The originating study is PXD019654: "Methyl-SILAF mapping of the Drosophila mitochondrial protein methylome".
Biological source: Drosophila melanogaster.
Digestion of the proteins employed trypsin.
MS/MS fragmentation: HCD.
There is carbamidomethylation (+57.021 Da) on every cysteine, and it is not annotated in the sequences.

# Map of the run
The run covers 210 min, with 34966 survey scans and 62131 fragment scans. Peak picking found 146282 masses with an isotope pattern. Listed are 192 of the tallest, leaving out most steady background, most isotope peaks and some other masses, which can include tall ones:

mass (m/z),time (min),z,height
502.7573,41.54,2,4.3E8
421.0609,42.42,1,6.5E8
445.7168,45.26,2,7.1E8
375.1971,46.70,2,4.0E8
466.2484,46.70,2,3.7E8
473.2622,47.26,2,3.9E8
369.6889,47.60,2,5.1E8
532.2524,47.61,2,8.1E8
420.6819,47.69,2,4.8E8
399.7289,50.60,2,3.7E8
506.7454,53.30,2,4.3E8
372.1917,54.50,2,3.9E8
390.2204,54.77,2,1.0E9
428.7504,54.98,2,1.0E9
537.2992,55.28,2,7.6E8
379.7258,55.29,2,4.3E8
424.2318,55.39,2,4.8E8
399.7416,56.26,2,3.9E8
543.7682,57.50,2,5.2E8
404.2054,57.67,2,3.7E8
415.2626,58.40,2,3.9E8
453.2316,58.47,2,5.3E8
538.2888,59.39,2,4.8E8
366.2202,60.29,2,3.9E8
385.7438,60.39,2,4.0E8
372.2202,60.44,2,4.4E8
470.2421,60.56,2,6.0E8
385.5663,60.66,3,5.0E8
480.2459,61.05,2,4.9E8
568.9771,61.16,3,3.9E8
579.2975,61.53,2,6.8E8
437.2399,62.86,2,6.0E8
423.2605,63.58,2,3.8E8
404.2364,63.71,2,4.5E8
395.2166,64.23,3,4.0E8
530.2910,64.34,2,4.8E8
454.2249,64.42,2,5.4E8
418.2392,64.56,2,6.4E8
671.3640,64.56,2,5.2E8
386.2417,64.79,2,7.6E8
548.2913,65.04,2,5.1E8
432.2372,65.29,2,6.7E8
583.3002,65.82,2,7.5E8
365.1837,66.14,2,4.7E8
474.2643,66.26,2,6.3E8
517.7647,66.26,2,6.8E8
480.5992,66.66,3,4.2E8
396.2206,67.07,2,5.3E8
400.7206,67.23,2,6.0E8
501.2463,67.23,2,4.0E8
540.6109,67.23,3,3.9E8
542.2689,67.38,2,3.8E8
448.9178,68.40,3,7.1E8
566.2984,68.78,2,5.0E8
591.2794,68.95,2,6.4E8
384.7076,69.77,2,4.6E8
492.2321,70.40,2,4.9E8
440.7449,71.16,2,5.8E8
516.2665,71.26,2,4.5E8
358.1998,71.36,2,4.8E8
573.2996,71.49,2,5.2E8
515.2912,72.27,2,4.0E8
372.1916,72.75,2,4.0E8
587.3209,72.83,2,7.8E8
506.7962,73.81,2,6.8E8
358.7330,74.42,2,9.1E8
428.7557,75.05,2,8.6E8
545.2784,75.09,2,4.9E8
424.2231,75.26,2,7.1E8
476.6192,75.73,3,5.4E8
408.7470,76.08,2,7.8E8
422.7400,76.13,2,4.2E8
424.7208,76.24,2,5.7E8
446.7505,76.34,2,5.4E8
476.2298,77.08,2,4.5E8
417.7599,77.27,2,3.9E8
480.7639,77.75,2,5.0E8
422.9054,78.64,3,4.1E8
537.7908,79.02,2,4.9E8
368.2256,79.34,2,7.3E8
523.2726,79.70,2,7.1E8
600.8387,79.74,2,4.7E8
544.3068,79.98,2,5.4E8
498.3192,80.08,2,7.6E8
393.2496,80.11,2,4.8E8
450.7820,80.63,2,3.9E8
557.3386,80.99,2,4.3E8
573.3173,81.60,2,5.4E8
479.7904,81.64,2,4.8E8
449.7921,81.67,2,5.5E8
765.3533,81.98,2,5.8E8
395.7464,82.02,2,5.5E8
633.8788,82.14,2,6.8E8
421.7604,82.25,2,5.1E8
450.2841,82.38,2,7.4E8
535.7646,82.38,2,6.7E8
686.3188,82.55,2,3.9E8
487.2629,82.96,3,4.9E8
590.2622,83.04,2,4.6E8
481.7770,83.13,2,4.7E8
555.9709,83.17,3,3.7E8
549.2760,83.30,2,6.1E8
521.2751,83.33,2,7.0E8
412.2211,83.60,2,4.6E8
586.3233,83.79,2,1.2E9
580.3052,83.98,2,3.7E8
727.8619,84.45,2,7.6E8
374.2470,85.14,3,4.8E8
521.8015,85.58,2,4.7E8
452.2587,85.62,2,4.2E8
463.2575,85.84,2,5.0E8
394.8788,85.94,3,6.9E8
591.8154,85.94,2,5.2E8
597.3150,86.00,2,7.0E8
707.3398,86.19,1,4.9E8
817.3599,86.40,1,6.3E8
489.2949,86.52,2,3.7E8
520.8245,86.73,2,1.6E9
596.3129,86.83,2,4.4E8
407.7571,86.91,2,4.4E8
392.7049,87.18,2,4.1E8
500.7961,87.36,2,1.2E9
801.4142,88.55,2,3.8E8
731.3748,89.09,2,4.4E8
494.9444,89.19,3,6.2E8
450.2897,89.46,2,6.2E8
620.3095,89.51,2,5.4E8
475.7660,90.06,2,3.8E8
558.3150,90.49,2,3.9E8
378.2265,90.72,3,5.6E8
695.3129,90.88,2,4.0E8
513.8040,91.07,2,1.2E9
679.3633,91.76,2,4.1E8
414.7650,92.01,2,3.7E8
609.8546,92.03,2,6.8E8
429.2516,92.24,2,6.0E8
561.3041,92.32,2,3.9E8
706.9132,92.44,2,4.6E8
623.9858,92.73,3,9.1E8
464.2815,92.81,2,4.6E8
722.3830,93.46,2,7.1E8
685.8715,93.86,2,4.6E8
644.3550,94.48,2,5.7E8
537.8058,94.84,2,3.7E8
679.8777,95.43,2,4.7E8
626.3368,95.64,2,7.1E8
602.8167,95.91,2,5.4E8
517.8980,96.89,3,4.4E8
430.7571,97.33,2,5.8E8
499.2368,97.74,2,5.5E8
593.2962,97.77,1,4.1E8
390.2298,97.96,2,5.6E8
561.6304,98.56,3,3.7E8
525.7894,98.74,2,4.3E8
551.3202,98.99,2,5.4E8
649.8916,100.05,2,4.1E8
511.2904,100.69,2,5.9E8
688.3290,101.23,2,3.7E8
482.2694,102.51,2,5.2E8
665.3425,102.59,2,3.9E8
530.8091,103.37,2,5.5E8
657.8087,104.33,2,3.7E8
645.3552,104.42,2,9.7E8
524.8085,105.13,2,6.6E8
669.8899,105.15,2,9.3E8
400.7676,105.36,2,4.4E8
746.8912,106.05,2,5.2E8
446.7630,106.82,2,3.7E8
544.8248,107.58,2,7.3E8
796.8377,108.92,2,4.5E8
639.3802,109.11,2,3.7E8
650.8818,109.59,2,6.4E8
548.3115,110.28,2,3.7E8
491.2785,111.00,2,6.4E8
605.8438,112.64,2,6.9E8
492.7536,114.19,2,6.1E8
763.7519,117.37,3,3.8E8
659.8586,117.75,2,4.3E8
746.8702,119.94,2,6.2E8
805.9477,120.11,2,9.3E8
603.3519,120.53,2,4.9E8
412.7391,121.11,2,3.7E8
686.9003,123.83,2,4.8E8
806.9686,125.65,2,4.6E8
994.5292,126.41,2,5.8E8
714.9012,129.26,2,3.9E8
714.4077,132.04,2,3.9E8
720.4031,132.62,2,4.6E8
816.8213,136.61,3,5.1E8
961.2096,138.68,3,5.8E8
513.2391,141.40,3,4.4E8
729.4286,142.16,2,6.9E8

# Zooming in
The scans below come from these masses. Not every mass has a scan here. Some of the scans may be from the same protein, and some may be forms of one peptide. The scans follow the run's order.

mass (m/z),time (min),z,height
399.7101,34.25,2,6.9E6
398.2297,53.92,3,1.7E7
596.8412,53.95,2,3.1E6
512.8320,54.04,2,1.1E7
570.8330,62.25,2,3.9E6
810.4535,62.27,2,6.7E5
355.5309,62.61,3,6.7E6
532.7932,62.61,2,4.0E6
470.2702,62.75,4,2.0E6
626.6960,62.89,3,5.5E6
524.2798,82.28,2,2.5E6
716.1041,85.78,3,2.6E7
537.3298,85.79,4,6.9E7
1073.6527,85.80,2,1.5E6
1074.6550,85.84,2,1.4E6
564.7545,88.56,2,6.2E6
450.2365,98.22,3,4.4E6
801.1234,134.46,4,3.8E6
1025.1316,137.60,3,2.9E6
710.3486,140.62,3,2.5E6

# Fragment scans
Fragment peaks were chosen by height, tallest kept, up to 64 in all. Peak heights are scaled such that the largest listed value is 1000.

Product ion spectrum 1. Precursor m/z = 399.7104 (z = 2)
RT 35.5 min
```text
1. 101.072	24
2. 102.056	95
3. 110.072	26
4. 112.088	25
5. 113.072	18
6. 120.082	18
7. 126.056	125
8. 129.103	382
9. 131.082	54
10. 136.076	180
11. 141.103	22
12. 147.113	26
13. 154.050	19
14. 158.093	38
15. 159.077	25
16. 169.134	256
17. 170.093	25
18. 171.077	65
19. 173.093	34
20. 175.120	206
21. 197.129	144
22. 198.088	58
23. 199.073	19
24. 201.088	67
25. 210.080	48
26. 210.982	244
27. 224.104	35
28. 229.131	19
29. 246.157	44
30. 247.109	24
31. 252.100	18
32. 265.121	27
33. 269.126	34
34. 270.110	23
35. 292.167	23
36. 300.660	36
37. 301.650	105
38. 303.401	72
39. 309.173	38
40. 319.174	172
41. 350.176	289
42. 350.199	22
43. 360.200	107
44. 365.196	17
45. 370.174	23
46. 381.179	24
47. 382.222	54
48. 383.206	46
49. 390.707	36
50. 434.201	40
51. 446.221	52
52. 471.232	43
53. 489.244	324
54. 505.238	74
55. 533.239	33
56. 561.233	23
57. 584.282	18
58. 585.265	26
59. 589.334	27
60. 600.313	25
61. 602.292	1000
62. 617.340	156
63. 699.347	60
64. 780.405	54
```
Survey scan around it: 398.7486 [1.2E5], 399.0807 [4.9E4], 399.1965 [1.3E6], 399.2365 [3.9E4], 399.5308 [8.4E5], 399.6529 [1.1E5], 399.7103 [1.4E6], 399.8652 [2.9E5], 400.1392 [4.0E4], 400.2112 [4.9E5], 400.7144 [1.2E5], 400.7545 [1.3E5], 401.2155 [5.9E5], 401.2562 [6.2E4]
Match: VPPADGSR, probability 0.99
From: Dihydrolipoyllysine-residue succinyltransferase component of 2-oxoglutarate dehydrogenase complex, mitochondrial (Dlst, Q9VGQ1)
Assigned peaks:
- 112.09: imm R-NH3
- 158.09: y1-NH3
- 169.13: a2
- 175.12: y1
- 197.13: b2
- 301.65: y6^2+
- 319.17: y3
- 350.18: y7^2+
- 381.18: internal PPAD
- 390.71: parent-H2O^2+
- 434.20: y4
- 505.24: y5
- 584.28: y6-H2O
- 585.27: y6-NH3
- 602.29: y6
- 699.35: y7
Another precursor seems to contribute: QSAEYKENAR [z=3] - y2 246.16, y3 360.20, y4 489.24, y5 617.34, y6 780.41

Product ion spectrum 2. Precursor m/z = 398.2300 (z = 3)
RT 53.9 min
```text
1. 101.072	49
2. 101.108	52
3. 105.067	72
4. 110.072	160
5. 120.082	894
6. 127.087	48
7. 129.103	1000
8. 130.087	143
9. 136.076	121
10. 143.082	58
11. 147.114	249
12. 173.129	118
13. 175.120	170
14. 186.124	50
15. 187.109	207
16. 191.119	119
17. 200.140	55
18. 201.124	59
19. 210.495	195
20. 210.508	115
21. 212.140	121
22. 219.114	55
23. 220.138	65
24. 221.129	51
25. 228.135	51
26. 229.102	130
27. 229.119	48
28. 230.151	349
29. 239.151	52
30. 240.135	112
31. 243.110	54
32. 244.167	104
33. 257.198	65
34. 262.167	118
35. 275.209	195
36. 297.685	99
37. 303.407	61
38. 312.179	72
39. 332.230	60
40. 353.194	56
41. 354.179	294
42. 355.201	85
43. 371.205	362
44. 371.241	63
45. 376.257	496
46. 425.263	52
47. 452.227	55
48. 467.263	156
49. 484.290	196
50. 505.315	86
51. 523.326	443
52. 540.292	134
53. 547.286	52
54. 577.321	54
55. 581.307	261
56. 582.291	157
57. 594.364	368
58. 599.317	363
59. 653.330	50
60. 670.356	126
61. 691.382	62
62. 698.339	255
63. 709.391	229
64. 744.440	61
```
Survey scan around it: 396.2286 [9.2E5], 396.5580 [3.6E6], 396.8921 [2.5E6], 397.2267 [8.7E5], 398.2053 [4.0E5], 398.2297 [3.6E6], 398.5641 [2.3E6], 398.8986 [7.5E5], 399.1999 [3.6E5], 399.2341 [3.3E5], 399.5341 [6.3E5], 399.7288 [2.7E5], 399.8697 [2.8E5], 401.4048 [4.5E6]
Match: KQNLDAFTKK, probability 0.99
From: Dihydrolipoyllysine-residue succinyltransferase component of 2-oxoglutarate dehydrogenase complex, mitochondrial (Dlst, Q9VGQ1)
Assigned peaks:
- 101.07: imm Q
- 101.11: a1
- 120.08: imm F
- 129.10: y1-H2O
- 130.09: y1-NH3
- 147.11: y1
- 191.12: internal AF-CO
- 200.14: internal NL-CO
- 201.12: internal LD-CO
- 212.14: internal TK-H2O
- 219.11: internal AF
- 228.14: internal NL
- 229.12: internal LD
- 230.15: internal TK
- 239.15: b2-H2O
- 240.14: b2-NH3
- 243.11: internal QN
- 257.20: y2-H2O
- 262.17: y4^2+
- 275.21: y2
- 297.69: y5^2+
- 353.19: b3-H2O
- 354.18: b3-NH3
- 355.20: y6^2+
- 371.21: b3
- 376.26: y3
- 467.26: b4-NH3
- 484.29: b4
- 505.32: y4-H2O
- 523.33: y4
- 581.31: b5-H2O
- 582.29: b5-NH3
- 594.36: y5
- 599.32: b5
- 653.33: b6-NH3
- 670.36: b6
- 691.38: y6-H2O
- 709.39: y6

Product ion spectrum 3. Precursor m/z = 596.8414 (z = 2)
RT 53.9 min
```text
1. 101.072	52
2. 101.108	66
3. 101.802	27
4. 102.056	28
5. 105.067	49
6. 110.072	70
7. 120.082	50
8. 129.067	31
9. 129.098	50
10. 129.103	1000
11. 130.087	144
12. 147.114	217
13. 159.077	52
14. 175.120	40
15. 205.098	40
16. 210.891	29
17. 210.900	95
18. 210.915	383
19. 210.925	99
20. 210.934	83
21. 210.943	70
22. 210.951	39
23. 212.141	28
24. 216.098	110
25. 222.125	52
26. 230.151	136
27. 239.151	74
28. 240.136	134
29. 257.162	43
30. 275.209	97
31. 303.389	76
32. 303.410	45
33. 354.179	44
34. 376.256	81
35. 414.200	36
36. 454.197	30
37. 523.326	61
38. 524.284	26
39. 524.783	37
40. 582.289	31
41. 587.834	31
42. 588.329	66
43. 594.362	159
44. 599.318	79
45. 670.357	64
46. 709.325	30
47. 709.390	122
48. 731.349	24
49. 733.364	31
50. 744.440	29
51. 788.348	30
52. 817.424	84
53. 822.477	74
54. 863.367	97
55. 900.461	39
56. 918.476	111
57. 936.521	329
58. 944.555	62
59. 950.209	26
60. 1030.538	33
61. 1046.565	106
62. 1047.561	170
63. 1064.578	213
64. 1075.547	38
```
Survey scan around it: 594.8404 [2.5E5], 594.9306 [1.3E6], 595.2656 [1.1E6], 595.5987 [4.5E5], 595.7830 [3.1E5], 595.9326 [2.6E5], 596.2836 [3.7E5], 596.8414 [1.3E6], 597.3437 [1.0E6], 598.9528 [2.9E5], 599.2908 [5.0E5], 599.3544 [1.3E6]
Same neutral mass as scan 2, in a different charge state and at about the same time. The peaks in common include that scan's b5, b6, y1, y2, y3, y4, y5 and y6.
Match: KQNLDAFTKK, probability 0.99
From: Dihydrolipoyllysine-residue succinyltransferase component of 2-oxoglutarate dehydrogenase complex, mitochondrial (Dlst, Q9VGQ1)
Assigned peaks:
- 101.07: imm Q
- 101.11: a1
- 120.08: imm F
- 129.10: y1-H2O
- 130.09: y1-NH3
- 147.11: y1
- 212.14: internal TK-H2O
- 230.15: internal TK
- 239.15: b2-H2O
- 240.14: b2-NH3
- 257.16: b2
- 275.21: y2
- 354.18: b3-NH3
- 376.26: y3
- 414.20: internal NLDA
- 523.33: y4
- 524.28: y9-NH3^2+
- 582.29: b5-NH3
- 587.83: parent-H2O^2+
- 588.33: parent-NH3^2+
- 594.36: y5
- 599.32: b5
- 670.36: b6
- 709.39: y6
- 817.42: b7
- 822.48: y7
- 900.46: b8-H2O
- 918.48: b8
- 936.52: y8
- 1046.57: b9
- 1047.56: y9-NH3
- 1064.58: y9

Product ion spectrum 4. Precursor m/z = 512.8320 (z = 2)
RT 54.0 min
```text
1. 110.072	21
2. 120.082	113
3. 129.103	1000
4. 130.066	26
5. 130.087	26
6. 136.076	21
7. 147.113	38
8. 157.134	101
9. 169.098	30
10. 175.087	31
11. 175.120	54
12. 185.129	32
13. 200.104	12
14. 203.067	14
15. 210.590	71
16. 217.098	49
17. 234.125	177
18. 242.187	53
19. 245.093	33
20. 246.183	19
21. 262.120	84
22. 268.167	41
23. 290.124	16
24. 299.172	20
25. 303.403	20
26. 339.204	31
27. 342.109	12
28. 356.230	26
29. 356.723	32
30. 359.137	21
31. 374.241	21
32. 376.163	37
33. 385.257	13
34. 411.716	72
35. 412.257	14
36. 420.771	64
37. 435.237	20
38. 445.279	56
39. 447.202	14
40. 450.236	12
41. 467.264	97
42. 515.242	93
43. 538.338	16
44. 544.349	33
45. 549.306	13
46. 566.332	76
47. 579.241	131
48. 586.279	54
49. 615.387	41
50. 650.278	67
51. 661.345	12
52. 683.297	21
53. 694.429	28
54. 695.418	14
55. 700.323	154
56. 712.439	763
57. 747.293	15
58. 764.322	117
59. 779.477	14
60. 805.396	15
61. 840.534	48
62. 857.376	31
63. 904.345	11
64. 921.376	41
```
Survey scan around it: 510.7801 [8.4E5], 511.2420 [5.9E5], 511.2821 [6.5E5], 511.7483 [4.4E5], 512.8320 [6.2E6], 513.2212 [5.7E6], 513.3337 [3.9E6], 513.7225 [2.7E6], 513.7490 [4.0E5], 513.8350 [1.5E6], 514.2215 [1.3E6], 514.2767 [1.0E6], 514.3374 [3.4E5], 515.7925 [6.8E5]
Match: ALKPAVAQVK, probability 0.99
From: Dihydrolipoyllysine-residue succinyltransferase component of 2-oxoglutarate dehydrogenase complex, mitochondrial (Dlst, Q9VGQ1)
Assigned peaks:
- 129.10: y1-H2O
- 130.09: y1-NH3
- 147.11: y1
- 157.13: a2
- 185.13: b2
- 246.18: y2
- 268.17: internal PAV
- 299.17: internal VAQ
- 339.20: internal PAVA
- 356.23: y3-H2O
- 356.72: y7^2+
- 374.24: y3
- 412.26: y8-NH3^2+
- 420.77: y8^2+
- 445.28: y4
- 467.26: internal PAVAQ
- 544.35: y5
- 566.33: internal PAVAQV
- 615.39: y6
- 695.42: y7-NH3
- 712.44: y7
- 779.48: b8
- 840.53: y8

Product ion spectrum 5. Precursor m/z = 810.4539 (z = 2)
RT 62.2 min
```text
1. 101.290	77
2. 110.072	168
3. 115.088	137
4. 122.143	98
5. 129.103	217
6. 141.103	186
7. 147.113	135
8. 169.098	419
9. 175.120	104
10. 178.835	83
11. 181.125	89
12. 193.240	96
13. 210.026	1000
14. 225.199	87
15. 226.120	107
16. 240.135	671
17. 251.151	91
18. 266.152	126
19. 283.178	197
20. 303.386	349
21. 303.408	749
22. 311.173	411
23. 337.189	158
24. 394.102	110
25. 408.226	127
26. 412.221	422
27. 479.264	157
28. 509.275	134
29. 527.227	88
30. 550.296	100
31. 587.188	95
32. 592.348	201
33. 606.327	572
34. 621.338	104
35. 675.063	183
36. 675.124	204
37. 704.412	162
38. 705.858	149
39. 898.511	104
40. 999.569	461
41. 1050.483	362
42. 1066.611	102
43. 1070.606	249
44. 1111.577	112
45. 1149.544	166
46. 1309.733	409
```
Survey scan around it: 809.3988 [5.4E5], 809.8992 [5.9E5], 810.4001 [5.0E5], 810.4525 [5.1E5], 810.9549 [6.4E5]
Match: AAPAPAAAPKPAPPPPAAG, probability 0.98
From: Dihydrolipoyllysine-residue succinyltransferase component of 2-oxoglutarate dehydrogenase complex, mitochondrial (Dlst, Q9VGQ1)
Assigned peaks:
- 115.09: a2
- 240.14: b3
- 266.15: internal PAP
- 283.18: a4
- 311.17: b4
- 337.19: internal APAP
- 408.23: b5
- 412.22: y5
- 479.26: b6
- 509.28: y6
- 550.30: b7
- 606.33: y7
- 621.34: b8
- 999.57: y11
- 1070.61: y12
- 1309.73: y15

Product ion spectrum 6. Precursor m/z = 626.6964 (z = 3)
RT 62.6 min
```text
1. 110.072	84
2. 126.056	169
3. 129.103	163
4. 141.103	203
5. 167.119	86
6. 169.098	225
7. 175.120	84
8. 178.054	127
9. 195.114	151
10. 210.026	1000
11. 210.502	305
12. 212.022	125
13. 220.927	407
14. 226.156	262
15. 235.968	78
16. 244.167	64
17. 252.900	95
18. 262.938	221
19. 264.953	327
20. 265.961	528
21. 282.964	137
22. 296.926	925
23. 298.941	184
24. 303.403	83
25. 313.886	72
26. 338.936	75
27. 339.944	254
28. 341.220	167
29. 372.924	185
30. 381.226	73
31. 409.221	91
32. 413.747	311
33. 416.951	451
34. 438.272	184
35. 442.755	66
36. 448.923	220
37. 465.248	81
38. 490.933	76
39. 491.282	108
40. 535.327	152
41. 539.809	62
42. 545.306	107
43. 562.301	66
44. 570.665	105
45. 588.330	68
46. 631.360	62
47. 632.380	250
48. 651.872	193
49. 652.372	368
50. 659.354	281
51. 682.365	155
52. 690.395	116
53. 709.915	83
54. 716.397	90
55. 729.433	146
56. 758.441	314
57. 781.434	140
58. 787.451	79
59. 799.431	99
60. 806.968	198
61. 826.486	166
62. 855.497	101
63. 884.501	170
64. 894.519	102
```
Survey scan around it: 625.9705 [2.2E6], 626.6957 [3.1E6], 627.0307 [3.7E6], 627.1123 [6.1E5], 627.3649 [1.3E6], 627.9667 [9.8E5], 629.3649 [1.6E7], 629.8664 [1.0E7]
Match: PAPPPPAAGAPKPPPPPPPK, probability 0.99
From: Dihydrolipoyllysine-residue succinyltransferase component of 2-oxoglutarate dehydrogenase complex, mitochondrial (Dlst, Q9VGQ1)
Assigned peaks:
- 129.10: y1-H2O
- 141.10: a2
- 169.10: b2
- 226.16: y2-H2O
- 244.17: y2
- 341.22: y3
- 413.75: y8^2+
- 438.27: y4
- 465.25: internal PPAAGA
- 535.33: y5
- 570.67: y18^3+
- 632.38: y6
- 709.92: y15^2+
- 729.43: y7
- 758.44: y16^2+
- 806.97: y17^2+
- 826.49: y8
- 855.50: y18^2+

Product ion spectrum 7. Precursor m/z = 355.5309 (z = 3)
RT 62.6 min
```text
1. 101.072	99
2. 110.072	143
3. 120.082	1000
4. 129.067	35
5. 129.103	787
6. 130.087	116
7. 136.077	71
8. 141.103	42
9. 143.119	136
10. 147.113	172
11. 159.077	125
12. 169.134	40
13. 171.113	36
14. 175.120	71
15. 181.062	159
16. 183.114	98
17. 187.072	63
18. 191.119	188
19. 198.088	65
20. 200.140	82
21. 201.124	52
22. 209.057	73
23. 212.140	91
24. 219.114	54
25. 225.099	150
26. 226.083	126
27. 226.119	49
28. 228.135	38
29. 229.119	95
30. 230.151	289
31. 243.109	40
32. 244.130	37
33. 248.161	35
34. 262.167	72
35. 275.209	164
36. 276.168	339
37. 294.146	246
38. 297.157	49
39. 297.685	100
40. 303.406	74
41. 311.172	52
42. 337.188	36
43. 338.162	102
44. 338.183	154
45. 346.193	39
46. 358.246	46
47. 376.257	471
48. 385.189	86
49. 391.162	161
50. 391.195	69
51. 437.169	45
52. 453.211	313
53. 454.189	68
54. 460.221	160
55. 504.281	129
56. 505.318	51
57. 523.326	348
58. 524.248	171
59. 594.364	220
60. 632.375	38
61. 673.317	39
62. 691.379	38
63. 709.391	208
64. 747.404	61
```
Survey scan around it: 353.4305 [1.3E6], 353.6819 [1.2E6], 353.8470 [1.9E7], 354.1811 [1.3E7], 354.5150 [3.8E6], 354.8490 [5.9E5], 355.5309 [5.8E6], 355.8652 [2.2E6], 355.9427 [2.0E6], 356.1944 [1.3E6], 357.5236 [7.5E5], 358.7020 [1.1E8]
Compared with scan 2, the neutral mass is about 128.10 Da lighter. Recurring here: that scan's y1, y2, y3, y4, y4^2+, y5, y5^2+ and y6. Moved by the same mass: that scan's b3 to 243.11 (b2 here).
Match: QNLDAFTKK, probability 0.99
From: Dihydrolipoyllysine-residue succinyltransferase component of 2-oxoglutarate dehydrogenase complex, mitochondrial (Dlst, Q9VGQ1)
Assigned peaks:
- 101.07: a1
- 120.08: imm F
- 129.10: y1-H2O
- 130.09: y1-NH3
- 147.11: y1
- 159.08: internal DA-CO
- 187.07: internal DA
- 191.12: internal AF-CO
- 200.14: internal NL-CO
- 201.12: internal LD-CO
- 212.14: internal TK-H2O
- 219.11: internal AF
- 225.10: b2-H2O
- 226.08: b2-NH3
- 228.14: internal NL
- 229.12: internal LD
- 230.15: internal TK
- 243.11: b2
- 262.17: y4^2+
- 275.21: y2
- 297.69: y5^2+
- 338.18: b3-H2O
- 346.19: y6-H2O^2+
- 358.25: y3-H2O
- 376.26: y3
- 453.21: b4-H2O
- 505.32: y4-H2O
- 523.33: y4
- 524.25: b5-H2O
- 594.36: y5
- 691.38: y6-H2O
- 709.39: y6
Another precursor seems to contribute: EKYGPVDKLDTR [z=4] - y1 175.12, y2 276.17, y3 391.20, y4 504.28, y5 632.38, y6 747.40

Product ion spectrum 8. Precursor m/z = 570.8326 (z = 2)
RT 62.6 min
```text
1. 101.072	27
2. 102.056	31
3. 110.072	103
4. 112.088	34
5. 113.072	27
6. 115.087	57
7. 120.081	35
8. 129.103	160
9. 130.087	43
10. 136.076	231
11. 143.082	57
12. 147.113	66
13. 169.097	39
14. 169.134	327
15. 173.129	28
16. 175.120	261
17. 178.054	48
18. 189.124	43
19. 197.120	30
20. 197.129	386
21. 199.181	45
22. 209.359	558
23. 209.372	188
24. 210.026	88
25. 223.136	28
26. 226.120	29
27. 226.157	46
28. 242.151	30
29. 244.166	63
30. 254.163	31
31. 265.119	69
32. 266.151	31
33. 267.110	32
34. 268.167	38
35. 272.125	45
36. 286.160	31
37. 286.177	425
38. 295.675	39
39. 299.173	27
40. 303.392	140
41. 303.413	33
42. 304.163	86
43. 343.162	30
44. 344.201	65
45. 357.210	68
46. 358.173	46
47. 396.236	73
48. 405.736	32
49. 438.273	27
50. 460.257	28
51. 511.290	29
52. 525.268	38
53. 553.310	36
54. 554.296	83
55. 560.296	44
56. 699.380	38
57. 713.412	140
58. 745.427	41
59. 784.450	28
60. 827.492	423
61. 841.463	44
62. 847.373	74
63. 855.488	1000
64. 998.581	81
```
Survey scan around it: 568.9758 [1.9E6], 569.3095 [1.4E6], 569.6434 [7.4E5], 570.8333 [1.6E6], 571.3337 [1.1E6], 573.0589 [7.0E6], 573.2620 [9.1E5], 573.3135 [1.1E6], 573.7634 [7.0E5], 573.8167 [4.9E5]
Match: AAPRPPPPAPVA, probability 0.99
From: Dihydrolipoyllysine-residue succinyltransferase component of 2-oxoglutarate dehydrogenase complex, mitochondrial (Dlst, Q9VGQ1)
Assigned peaks:
- 112.09: imm R-NH3
- 115.09: a2
- 143.08: b2
- 189.12: y2
- 266.15: internal PPA
- 268.17: y3-H2O
- 286.18: y3
- 295.68: b6^2+
- 344.20: b7^2+
- 396.24: b4
- 460.26: internal PPPPA
- 745.43: y8
- 784.45: b8
- 827.49: a9
- 855.49: b9
- 998.58: y10

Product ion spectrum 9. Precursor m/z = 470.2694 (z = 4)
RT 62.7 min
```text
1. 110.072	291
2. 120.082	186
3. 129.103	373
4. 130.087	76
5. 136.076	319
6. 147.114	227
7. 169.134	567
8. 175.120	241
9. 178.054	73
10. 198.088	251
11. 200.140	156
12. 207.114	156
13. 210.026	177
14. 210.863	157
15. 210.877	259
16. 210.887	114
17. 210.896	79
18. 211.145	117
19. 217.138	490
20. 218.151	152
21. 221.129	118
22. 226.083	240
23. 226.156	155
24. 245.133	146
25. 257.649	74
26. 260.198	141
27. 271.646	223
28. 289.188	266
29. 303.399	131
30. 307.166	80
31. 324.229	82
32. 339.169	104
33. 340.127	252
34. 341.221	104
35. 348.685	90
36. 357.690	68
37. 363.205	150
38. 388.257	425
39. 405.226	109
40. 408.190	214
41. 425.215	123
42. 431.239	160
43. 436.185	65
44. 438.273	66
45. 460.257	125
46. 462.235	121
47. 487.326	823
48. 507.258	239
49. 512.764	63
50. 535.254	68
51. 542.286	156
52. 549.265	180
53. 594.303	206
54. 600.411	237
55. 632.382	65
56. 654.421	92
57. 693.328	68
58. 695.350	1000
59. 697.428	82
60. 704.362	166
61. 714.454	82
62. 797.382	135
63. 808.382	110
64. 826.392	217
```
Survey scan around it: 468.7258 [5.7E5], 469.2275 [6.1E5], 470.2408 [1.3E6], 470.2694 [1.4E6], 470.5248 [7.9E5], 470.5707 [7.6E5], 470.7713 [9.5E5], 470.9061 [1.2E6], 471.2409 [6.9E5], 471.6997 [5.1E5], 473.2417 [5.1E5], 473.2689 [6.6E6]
Same neutral mass as scan 6, in a different charge state and at about the same time. The peaks in common include scan 6's y3, y4 and y6.
Match: PAPPPPAAGAPKPPPPPPPK, probability 0.55; or other, probability 0.45
From: Dihydrolipoyllysine-residue succinyltransferase component of 2-oxoglutarate dehydrogenase complex, mitochondrial (Dlst, Q9VGQ1), if the peptide is right
Assigned peaks:
- 129.10: y1-H2O
- 130.09: y1-NH3
- 147.11: y1
- 226.16: y2-H2O
- 341.22: y3
- 363.21: b4
- 438.27: y4
- 460.26: b5
- 632.38: y6

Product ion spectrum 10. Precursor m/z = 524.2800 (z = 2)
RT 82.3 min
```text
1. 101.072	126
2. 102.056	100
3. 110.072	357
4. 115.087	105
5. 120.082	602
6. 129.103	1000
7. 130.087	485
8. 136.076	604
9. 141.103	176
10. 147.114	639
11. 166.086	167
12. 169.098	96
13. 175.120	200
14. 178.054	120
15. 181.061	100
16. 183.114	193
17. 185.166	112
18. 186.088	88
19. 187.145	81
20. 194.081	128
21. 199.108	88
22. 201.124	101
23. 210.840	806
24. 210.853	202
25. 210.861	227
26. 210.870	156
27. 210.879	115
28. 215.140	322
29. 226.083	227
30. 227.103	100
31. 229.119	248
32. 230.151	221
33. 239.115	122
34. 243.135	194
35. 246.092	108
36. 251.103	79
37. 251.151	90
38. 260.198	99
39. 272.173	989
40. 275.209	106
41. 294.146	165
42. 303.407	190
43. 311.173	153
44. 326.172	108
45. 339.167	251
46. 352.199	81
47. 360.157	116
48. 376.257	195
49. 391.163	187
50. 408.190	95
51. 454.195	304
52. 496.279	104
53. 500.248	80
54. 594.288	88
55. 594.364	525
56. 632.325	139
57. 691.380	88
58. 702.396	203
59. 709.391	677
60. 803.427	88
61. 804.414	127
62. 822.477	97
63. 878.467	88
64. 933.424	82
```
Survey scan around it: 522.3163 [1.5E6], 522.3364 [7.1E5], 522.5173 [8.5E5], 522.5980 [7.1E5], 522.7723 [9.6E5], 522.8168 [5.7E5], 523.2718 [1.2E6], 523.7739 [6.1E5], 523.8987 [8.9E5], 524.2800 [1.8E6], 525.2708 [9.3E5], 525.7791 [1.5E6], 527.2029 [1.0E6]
Against scan 7, the neutral mass is about 17.03 Da lighter. The peaks in common include scan 7's y1, y2, y3, y5 and y6. Moved by the same mass: scan 7's b2 to 226.08.
Match: [Gln->pyro-Glu]-QNLDAFTKK, probability 0.99
From: Dihydrolipoyllysine-residue succinyltransferase component of 2-oxoglutarate dehydrogenase complex, mitochondrial (Dlst, Q9VGQ1)
Assigned peaks:
- 101.07: imm Q
- 120.08: imm F
- 129.10: y1-H2O
- 130.09: y1-NH3
- 147.11: y1
- 226.08: b2
- 275.21: y2
- 311.17: a3
- 339.17: b3
- 376.26: y3
- 454.20: b4
- 594.36: y5
- 691.38: y6-H2O
- 709.39: y6
- 822.48: y7

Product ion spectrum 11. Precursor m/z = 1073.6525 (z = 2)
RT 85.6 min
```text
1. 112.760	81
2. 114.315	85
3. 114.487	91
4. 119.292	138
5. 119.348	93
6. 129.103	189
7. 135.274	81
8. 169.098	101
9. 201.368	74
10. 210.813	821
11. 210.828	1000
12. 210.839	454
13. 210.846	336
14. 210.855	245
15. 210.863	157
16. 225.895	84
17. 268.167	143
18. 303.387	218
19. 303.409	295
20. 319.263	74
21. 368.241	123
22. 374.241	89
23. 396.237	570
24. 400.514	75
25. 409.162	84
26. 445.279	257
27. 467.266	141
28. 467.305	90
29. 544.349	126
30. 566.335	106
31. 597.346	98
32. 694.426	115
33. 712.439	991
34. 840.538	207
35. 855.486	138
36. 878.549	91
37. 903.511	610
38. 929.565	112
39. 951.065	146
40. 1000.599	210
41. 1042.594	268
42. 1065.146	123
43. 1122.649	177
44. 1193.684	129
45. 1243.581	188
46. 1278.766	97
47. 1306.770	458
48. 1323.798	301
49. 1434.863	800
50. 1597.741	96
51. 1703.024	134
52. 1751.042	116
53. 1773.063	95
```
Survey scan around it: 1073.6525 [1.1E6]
Against scan 4, this peptide measures about 1121.64 Da heavier. Shared peaks include scan 4's y3, y4, y5, y7 and y8. Moved by the same mass: scan 4's b2 to 1306.77 (b14 here).
Match: AAPRPPPPAPVAALKPAVAQVK, probability 0.99
From: Dihydrolipoyllysine-residue succinyltransferase component of 2-oxoglutarate dehydrogenase complex, mitochondrial (Dlst, Q9VGQ1)
Assigned peaks:
- 129.10: y1-H2O
- 268.17: internal APV
- 368.24: a4
- 374.24: y3
- 396.24: b4
- 445.28: y4
- 467.27: internal PAVAQ
- 544.35: y5
- 566.34: internal PAVAQV
- 597.35: b13^2+
- 712.44: y7
- 840.54: y8
- 855.49: b9
- 951.07: b20^2+
- 1000.60: b21^2+
- 1065.15: parent-NH3^2+
- 1122.65: b12
- 1193.68: b13
- 1306.77: b14
- 1434.86: b15
- 1773.06: b19

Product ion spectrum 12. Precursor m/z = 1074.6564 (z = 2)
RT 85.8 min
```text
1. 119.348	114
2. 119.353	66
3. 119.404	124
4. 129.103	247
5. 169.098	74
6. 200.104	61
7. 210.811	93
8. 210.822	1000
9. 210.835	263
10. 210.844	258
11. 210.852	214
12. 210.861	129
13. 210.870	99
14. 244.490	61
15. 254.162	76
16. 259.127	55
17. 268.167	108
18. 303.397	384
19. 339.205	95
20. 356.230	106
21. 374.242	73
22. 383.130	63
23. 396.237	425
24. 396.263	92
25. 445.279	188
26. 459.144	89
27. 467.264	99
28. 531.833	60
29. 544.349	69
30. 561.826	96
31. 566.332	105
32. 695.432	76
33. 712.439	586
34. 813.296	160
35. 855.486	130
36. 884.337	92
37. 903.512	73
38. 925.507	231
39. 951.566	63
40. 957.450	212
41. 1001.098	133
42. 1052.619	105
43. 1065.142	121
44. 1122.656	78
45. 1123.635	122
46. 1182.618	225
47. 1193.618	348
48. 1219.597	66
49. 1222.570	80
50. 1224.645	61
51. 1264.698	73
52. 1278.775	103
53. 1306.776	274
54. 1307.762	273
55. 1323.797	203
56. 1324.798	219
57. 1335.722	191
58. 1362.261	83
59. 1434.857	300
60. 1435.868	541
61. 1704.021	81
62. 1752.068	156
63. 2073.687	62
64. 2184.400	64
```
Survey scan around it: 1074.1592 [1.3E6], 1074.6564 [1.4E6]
Match: AAPRPPPPAPVAALKPAVAQVK at M+2, probability 0.90
From: Dihydrolipoyllysine-residue succinyltransferase component of 2-oxoglutarate dehydrogenase complex, mitochondrial (Dlst, Q9VGQ1)
Assigned peaks:
- 129.10: y1-H2O
- 268.17: internal APV
- 339.21: internal APVA
- 356.23: y3-H2O
- 374.24: y3
- 396.24: b4
- 396.26: internal KPAV
- 445.28: y4
- 467.26: internal PAVAQ
- 544.35: y5
- 561.83: b12^2+
- 566.33: internal PAVAQV
- 712.44: y7
- 855.49: b9
- 1065.14: parent-NH3^2+
- 1122.66: b12
- 1278.78: a14
- 1306.78: b14
- 1434.86: b15
- 1435.87: b15 13C

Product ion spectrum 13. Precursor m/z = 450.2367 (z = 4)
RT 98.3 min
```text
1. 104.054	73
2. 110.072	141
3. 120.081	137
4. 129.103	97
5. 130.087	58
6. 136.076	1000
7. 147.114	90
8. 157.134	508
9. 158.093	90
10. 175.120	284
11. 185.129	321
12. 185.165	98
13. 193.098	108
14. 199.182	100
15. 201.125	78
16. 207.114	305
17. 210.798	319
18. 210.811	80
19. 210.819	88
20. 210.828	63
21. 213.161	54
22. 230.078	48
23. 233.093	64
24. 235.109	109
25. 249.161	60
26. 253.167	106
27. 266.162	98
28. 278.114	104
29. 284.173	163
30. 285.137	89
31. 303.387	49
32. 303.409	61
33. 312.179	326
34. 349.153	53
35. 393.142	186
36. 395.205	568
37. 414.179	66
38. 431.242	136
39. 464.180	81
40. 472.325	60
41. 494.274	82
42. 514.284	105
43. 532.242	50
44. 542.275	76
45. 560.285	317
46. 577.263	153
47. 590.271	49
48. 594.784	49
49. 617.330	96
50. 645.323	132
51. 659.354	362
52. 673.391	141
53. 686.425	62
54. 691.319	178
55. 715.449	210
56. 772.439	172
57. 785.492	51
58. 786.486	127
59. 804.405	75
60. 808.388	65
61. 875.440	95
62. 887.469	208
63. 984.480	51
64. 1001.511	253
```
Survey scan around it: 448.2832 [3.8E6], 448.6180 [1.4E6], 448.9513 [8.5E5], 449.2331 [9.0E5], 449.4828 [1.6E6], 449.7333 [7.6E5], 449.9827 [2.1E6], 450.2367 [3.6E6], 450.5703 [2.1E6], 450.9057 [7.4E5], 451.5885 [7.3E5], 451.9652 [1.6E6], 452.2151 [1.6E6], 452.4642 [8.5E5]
Match: IRPM[Oxidation]MYIALTYDHR at M+2, probability 0.80; or IRPMM[Oxidation]YIALTYDHR at M+2, probability 0.15
From: Dihydrolipoyllysine-residue succinyltransferase component of 2-oxoglutarate dehydrogenase complex, mitochondrial (Dlst, Q9VGQ1)
Assigned peaks for the leading candidate:
- 104.05: imm M
- 110.07: imm H
- 136.08: imm Y
- 158.09: y1-NH3
- 175.12: y1
- 253.17: b2-NH3
- 312.18: y2
- 514.28: b4
- 532.24: internal RPM[Oxidation]M
- 590.27: y4
- 617.33: a5
- 645.32: b5
- 691.32: y5
- 804.41: y6
- 808.39: b6
- 875.44: y7

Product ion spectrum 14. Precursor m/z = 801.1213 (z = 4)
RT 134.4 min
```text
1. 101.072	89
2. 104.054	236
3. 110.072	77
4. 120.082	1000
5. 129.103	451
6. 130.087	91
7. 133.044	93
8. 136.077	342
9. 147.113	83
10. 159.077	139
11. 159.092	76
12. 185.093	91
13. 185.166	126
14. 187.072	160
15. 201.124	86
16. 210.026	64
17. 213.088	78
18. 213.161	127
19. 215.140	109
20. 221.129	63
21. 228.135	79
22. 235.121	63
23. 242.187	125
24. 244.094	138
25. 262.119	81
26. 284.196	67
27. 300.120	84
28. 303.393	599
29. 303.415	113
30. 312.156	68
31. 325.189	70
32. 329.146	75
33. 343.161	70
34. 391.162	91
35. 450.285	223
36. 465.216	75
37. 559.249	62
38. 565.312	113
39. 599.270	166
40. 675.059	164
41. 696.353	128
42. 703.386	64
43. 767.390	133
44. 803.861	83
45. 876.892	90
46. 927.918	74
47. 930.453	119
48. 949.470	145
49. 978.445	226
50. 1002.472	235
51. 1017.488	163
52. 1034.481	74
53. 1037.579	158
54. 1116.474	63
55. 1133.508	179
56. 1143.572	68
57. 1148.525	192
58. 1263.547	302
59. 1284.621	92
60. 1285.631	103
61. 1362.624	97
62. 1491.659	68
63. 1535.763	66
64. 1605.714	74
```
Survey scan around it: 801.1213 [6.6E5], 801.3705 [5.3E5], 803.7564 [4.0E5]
Match: LKDAQNTCAMLTTFNEVDMSYAMDFRK at M+1, probability 0.95
From: Dihydrolipoyllysine-residue succinyltransferase component of 2-oxoglutarate dehydrogenase complex, mitochondrial (Dlst, Q9VGQ1)
Assigned peaks:
- 101.07: imm Q
- 104.05: imm M
- 120.08: imm F
- 129.10: y1-H2O
- 130.09: y1-NH3
- 133.04: imm C(cam)
- 136.08: imm Y
- 147.11: y1
- 159.08: internal DA-CO
- 187.07: internal DA
- 215.14: internal LT
- 242.19: b2
- 244.09: internal NE
- 262.12: internal FN
- 343.16: internal NEV
- 391.16: internal FNE
- 450.29: y3
- 565.31: y4
- 696.35: y5
- 767.39: y6
- 876.89: y14^2+
- 930.45: y7
- 1002.47: b9
- 1017.49: y8
- 1034.48: y17^2+
- 1133.51: b10
- 1148.53: y9
- 1263.55: y10
- 1362.62: y11
- 1491.66: y12
- 1605.71: y13

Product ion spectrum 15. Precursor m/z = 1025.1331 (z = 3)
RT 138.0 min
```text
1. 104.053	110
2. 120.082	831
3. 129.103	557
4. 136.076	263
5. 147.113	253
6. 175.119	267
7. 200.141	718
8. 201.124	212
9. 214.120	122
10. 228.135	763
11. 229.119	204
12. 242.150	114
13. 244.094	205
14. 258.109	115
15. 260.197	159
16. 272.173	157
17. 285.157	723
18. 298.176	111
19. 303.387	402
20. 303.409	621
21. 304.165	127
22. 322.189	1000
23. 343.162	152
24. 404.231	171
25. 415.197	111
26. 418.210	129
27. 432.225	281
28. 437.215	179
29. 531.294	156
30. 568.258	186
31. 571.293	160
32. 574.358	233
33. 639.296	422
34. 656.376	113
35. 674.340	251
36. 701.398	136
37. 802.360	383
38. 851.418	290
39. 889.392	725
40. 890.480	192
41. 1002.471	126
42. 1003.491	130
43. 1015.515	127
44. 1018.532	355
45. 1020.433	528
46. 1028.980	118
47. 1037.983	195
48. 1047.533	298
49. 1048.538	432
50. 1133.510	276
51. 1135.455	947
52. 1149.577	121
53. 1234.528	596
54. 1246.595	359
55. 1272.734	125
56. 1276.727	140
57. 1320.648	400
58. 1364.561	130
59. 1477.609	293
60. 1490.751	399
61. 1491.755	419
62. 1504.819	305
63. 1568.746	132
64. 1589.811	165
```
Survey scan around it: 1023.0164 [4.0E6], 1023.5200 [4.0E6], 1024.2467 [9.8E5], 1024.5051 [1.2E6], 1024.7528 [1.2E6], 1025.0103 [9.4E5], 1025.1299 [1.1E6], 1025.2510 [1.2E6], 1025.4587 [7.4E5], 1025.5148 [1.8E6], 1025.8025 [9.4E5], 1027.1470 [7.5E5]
Match: LKDAQNTCAMLTTFNEVDMSYAMDFR at M+1, probability 0.98
From: Dihydrolipoyllysine-residue succinyltransferase component of 2-oxoglutarate dehydrogenase complex, mitochondrial (Dlst, Q9VGQ1)
Assigned peaks:
- 104.05: imm M
- 120.08: imm F
- 136.08: imm Y
- 175.12: y1
- 322.19: y2
- 343.16: internal NEV
- 415.20: internal AQNT
- 437.22: y3
- 568.26: y4
- 639.30: y5
- 802.36: y6
- 889.39: y7
- 1002.47: b9
- 1020.43: y8
- 1133.51: b10
- 1135.46: y9
- 1234.53: y10
- 1246.60: b11
- 1477.61: y12

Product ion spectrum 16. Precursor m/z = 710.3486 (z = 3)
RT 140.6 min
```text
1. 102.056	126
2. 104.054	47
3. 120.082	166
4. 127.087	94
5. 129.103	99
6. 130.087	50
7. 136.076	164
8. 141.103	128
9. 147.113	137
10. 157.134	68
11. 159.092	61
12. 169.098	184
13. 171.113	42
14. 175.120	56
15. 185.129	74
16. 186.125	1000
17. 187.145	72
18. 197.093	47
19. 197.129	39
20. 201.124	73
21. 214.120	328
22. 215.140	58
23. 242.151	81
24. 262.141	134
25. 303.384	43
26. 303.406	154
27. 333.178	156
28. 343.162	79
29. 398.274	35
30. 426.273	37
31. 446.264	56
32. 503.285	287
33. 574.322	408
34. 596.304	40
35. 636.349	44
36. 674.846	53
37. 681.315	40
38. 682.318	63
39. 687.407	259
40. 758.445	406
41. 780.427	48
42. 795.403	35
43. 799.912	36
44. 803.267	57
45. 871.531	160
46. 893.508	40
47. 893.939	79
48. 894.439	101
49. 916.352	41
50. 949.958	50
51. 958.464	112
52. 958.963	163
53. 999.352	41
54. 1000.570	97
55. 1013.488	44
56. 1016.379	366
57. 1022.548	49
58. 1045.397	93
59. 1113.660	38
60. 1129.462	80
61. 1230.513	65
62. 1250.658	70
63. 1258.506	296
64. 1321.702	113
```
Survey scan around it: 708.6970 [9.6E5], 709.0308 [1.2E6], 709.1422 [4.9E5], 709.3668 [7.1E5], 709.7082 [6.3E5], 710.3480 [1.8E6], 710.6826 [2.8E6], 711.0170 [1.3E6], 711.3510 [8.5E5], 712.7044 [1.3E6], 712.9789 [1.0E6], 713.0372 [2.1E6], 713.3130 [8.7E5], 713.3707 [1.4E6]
Match: NVEGMNYADIEIALAGLADK and a sodium ion in place of a proton (+21.982 Da), position not fixed by the fragments, probability 0.90
From: Dihydrolipoyllysine-residue succinyltransferase component of 2-oxoglutarate dehydrogenase complex, mitochondrial (Dlst, Q9VGQ1)
Assigned peaks:
- 102.06: imm E
- 104.05: imm M
- 129.10: y1-H2O
- 130.09: y1-NH3
- 136.08: imm Y
- 147.11: y1
- 157.13: internal IA-CO
- 171.11: internal GL
- 185.13: internal IA
- 186.13: a2
- 197.09: b2-NH3
- 214.12: b2
- 242.15: internal LAG
- 262.14: y2
- 333.18: y3
- 343.16: b3
- 446.26: y4
- 503.29: y5
- 574.32: y6
- 687.41: y7
- 758.45: y8
- 799.91: y15^2+
- 871.53: y9
- 893.94: y17^2+
- 894.44: y17^2+ 13C
- 958.46: y18^2+
- 958.96: y18^2+ 13C
- 999.35: b9-NH3
- 1000.57: y10
- 1016.38: b9
- 1113.66: y11
- 1129.46: b10
- 1230.51: a11
- 1250.66: y12
- 1258.51: b11
- 1321.70: y13

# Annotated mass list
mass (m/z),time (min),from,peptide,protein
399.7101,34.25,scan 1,VPPADGSR,Dlst
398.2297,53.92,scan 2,KQNLDAFTKK,Dlst
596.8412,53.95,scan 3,KQNLDAFTKK,Dlst
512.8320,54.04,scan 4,ALKPAVAQVK,Dlst
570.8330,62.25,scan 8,AAPRPPPPAPVA,Dlst
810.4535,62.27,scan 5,AAPAPAAAPKPAPPPPAAG,Dlst
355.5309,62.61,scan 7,QNLDAFTKK,Dlst
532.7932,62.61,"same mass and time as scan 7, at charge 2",QNLDAFTKK,Dlst
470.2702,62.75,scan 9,PAPPPPAAGAPKPPPPPPPK (uncertain),"Dlst, if the peptide is right"
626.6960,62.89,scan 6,PAPPPPAAGAPKPPPPPPPK,Dlst
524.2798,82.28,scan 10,[Gln->pyro-Glu]-QNLDAFTKK,Dlst
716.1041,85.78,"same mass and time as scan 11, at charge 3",AAPRPPPPAPVAALKPAVAQVK,Dlst
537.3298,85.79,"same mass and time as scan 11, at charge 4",AAPRPPPPAPVAALKPAVAQVK,Dlst
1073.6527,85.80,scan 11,AAPRPPPPAPVAALKPAVAQVK,Dlst
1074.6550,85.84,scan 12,AAPRPPPPAPVAALKPAVAQVK at M+2,Dlst
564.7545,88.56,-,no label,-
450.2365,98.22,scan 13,IRPM[Oxidation]MYIALTYDHR at M+2 (site uncertain),Dlst
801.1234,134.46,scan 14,LKDAQNTCAMLTTFNEVDMSYAMDFRK at M+1,Dlst
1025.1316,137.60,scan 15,LKDAQNTCAMLTTFNEVDMSYAMDFR at M+1,Dlst
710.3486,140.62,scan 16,NVEGMNYADIEIALAGLADK with a sodium ion in place of a proton (+21.982 Da); the site is not settled,Dlst

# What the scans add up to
- Scans 1, 2, 3, 4, 5, 6, 7, 8, 10, 11, 12, 13, 14, 15 and 16: 12 peptides of Dihydrolipoyllysine-residue succinyltransferase component of 2-oxoglutarate dehydrogenase complex, mitochondrial (Dlst, Q9VGQ1). These scans cover residues 172-231, 255-290, 349-368 and 427-440 of its 468 residues. Scan 9 may belong here too.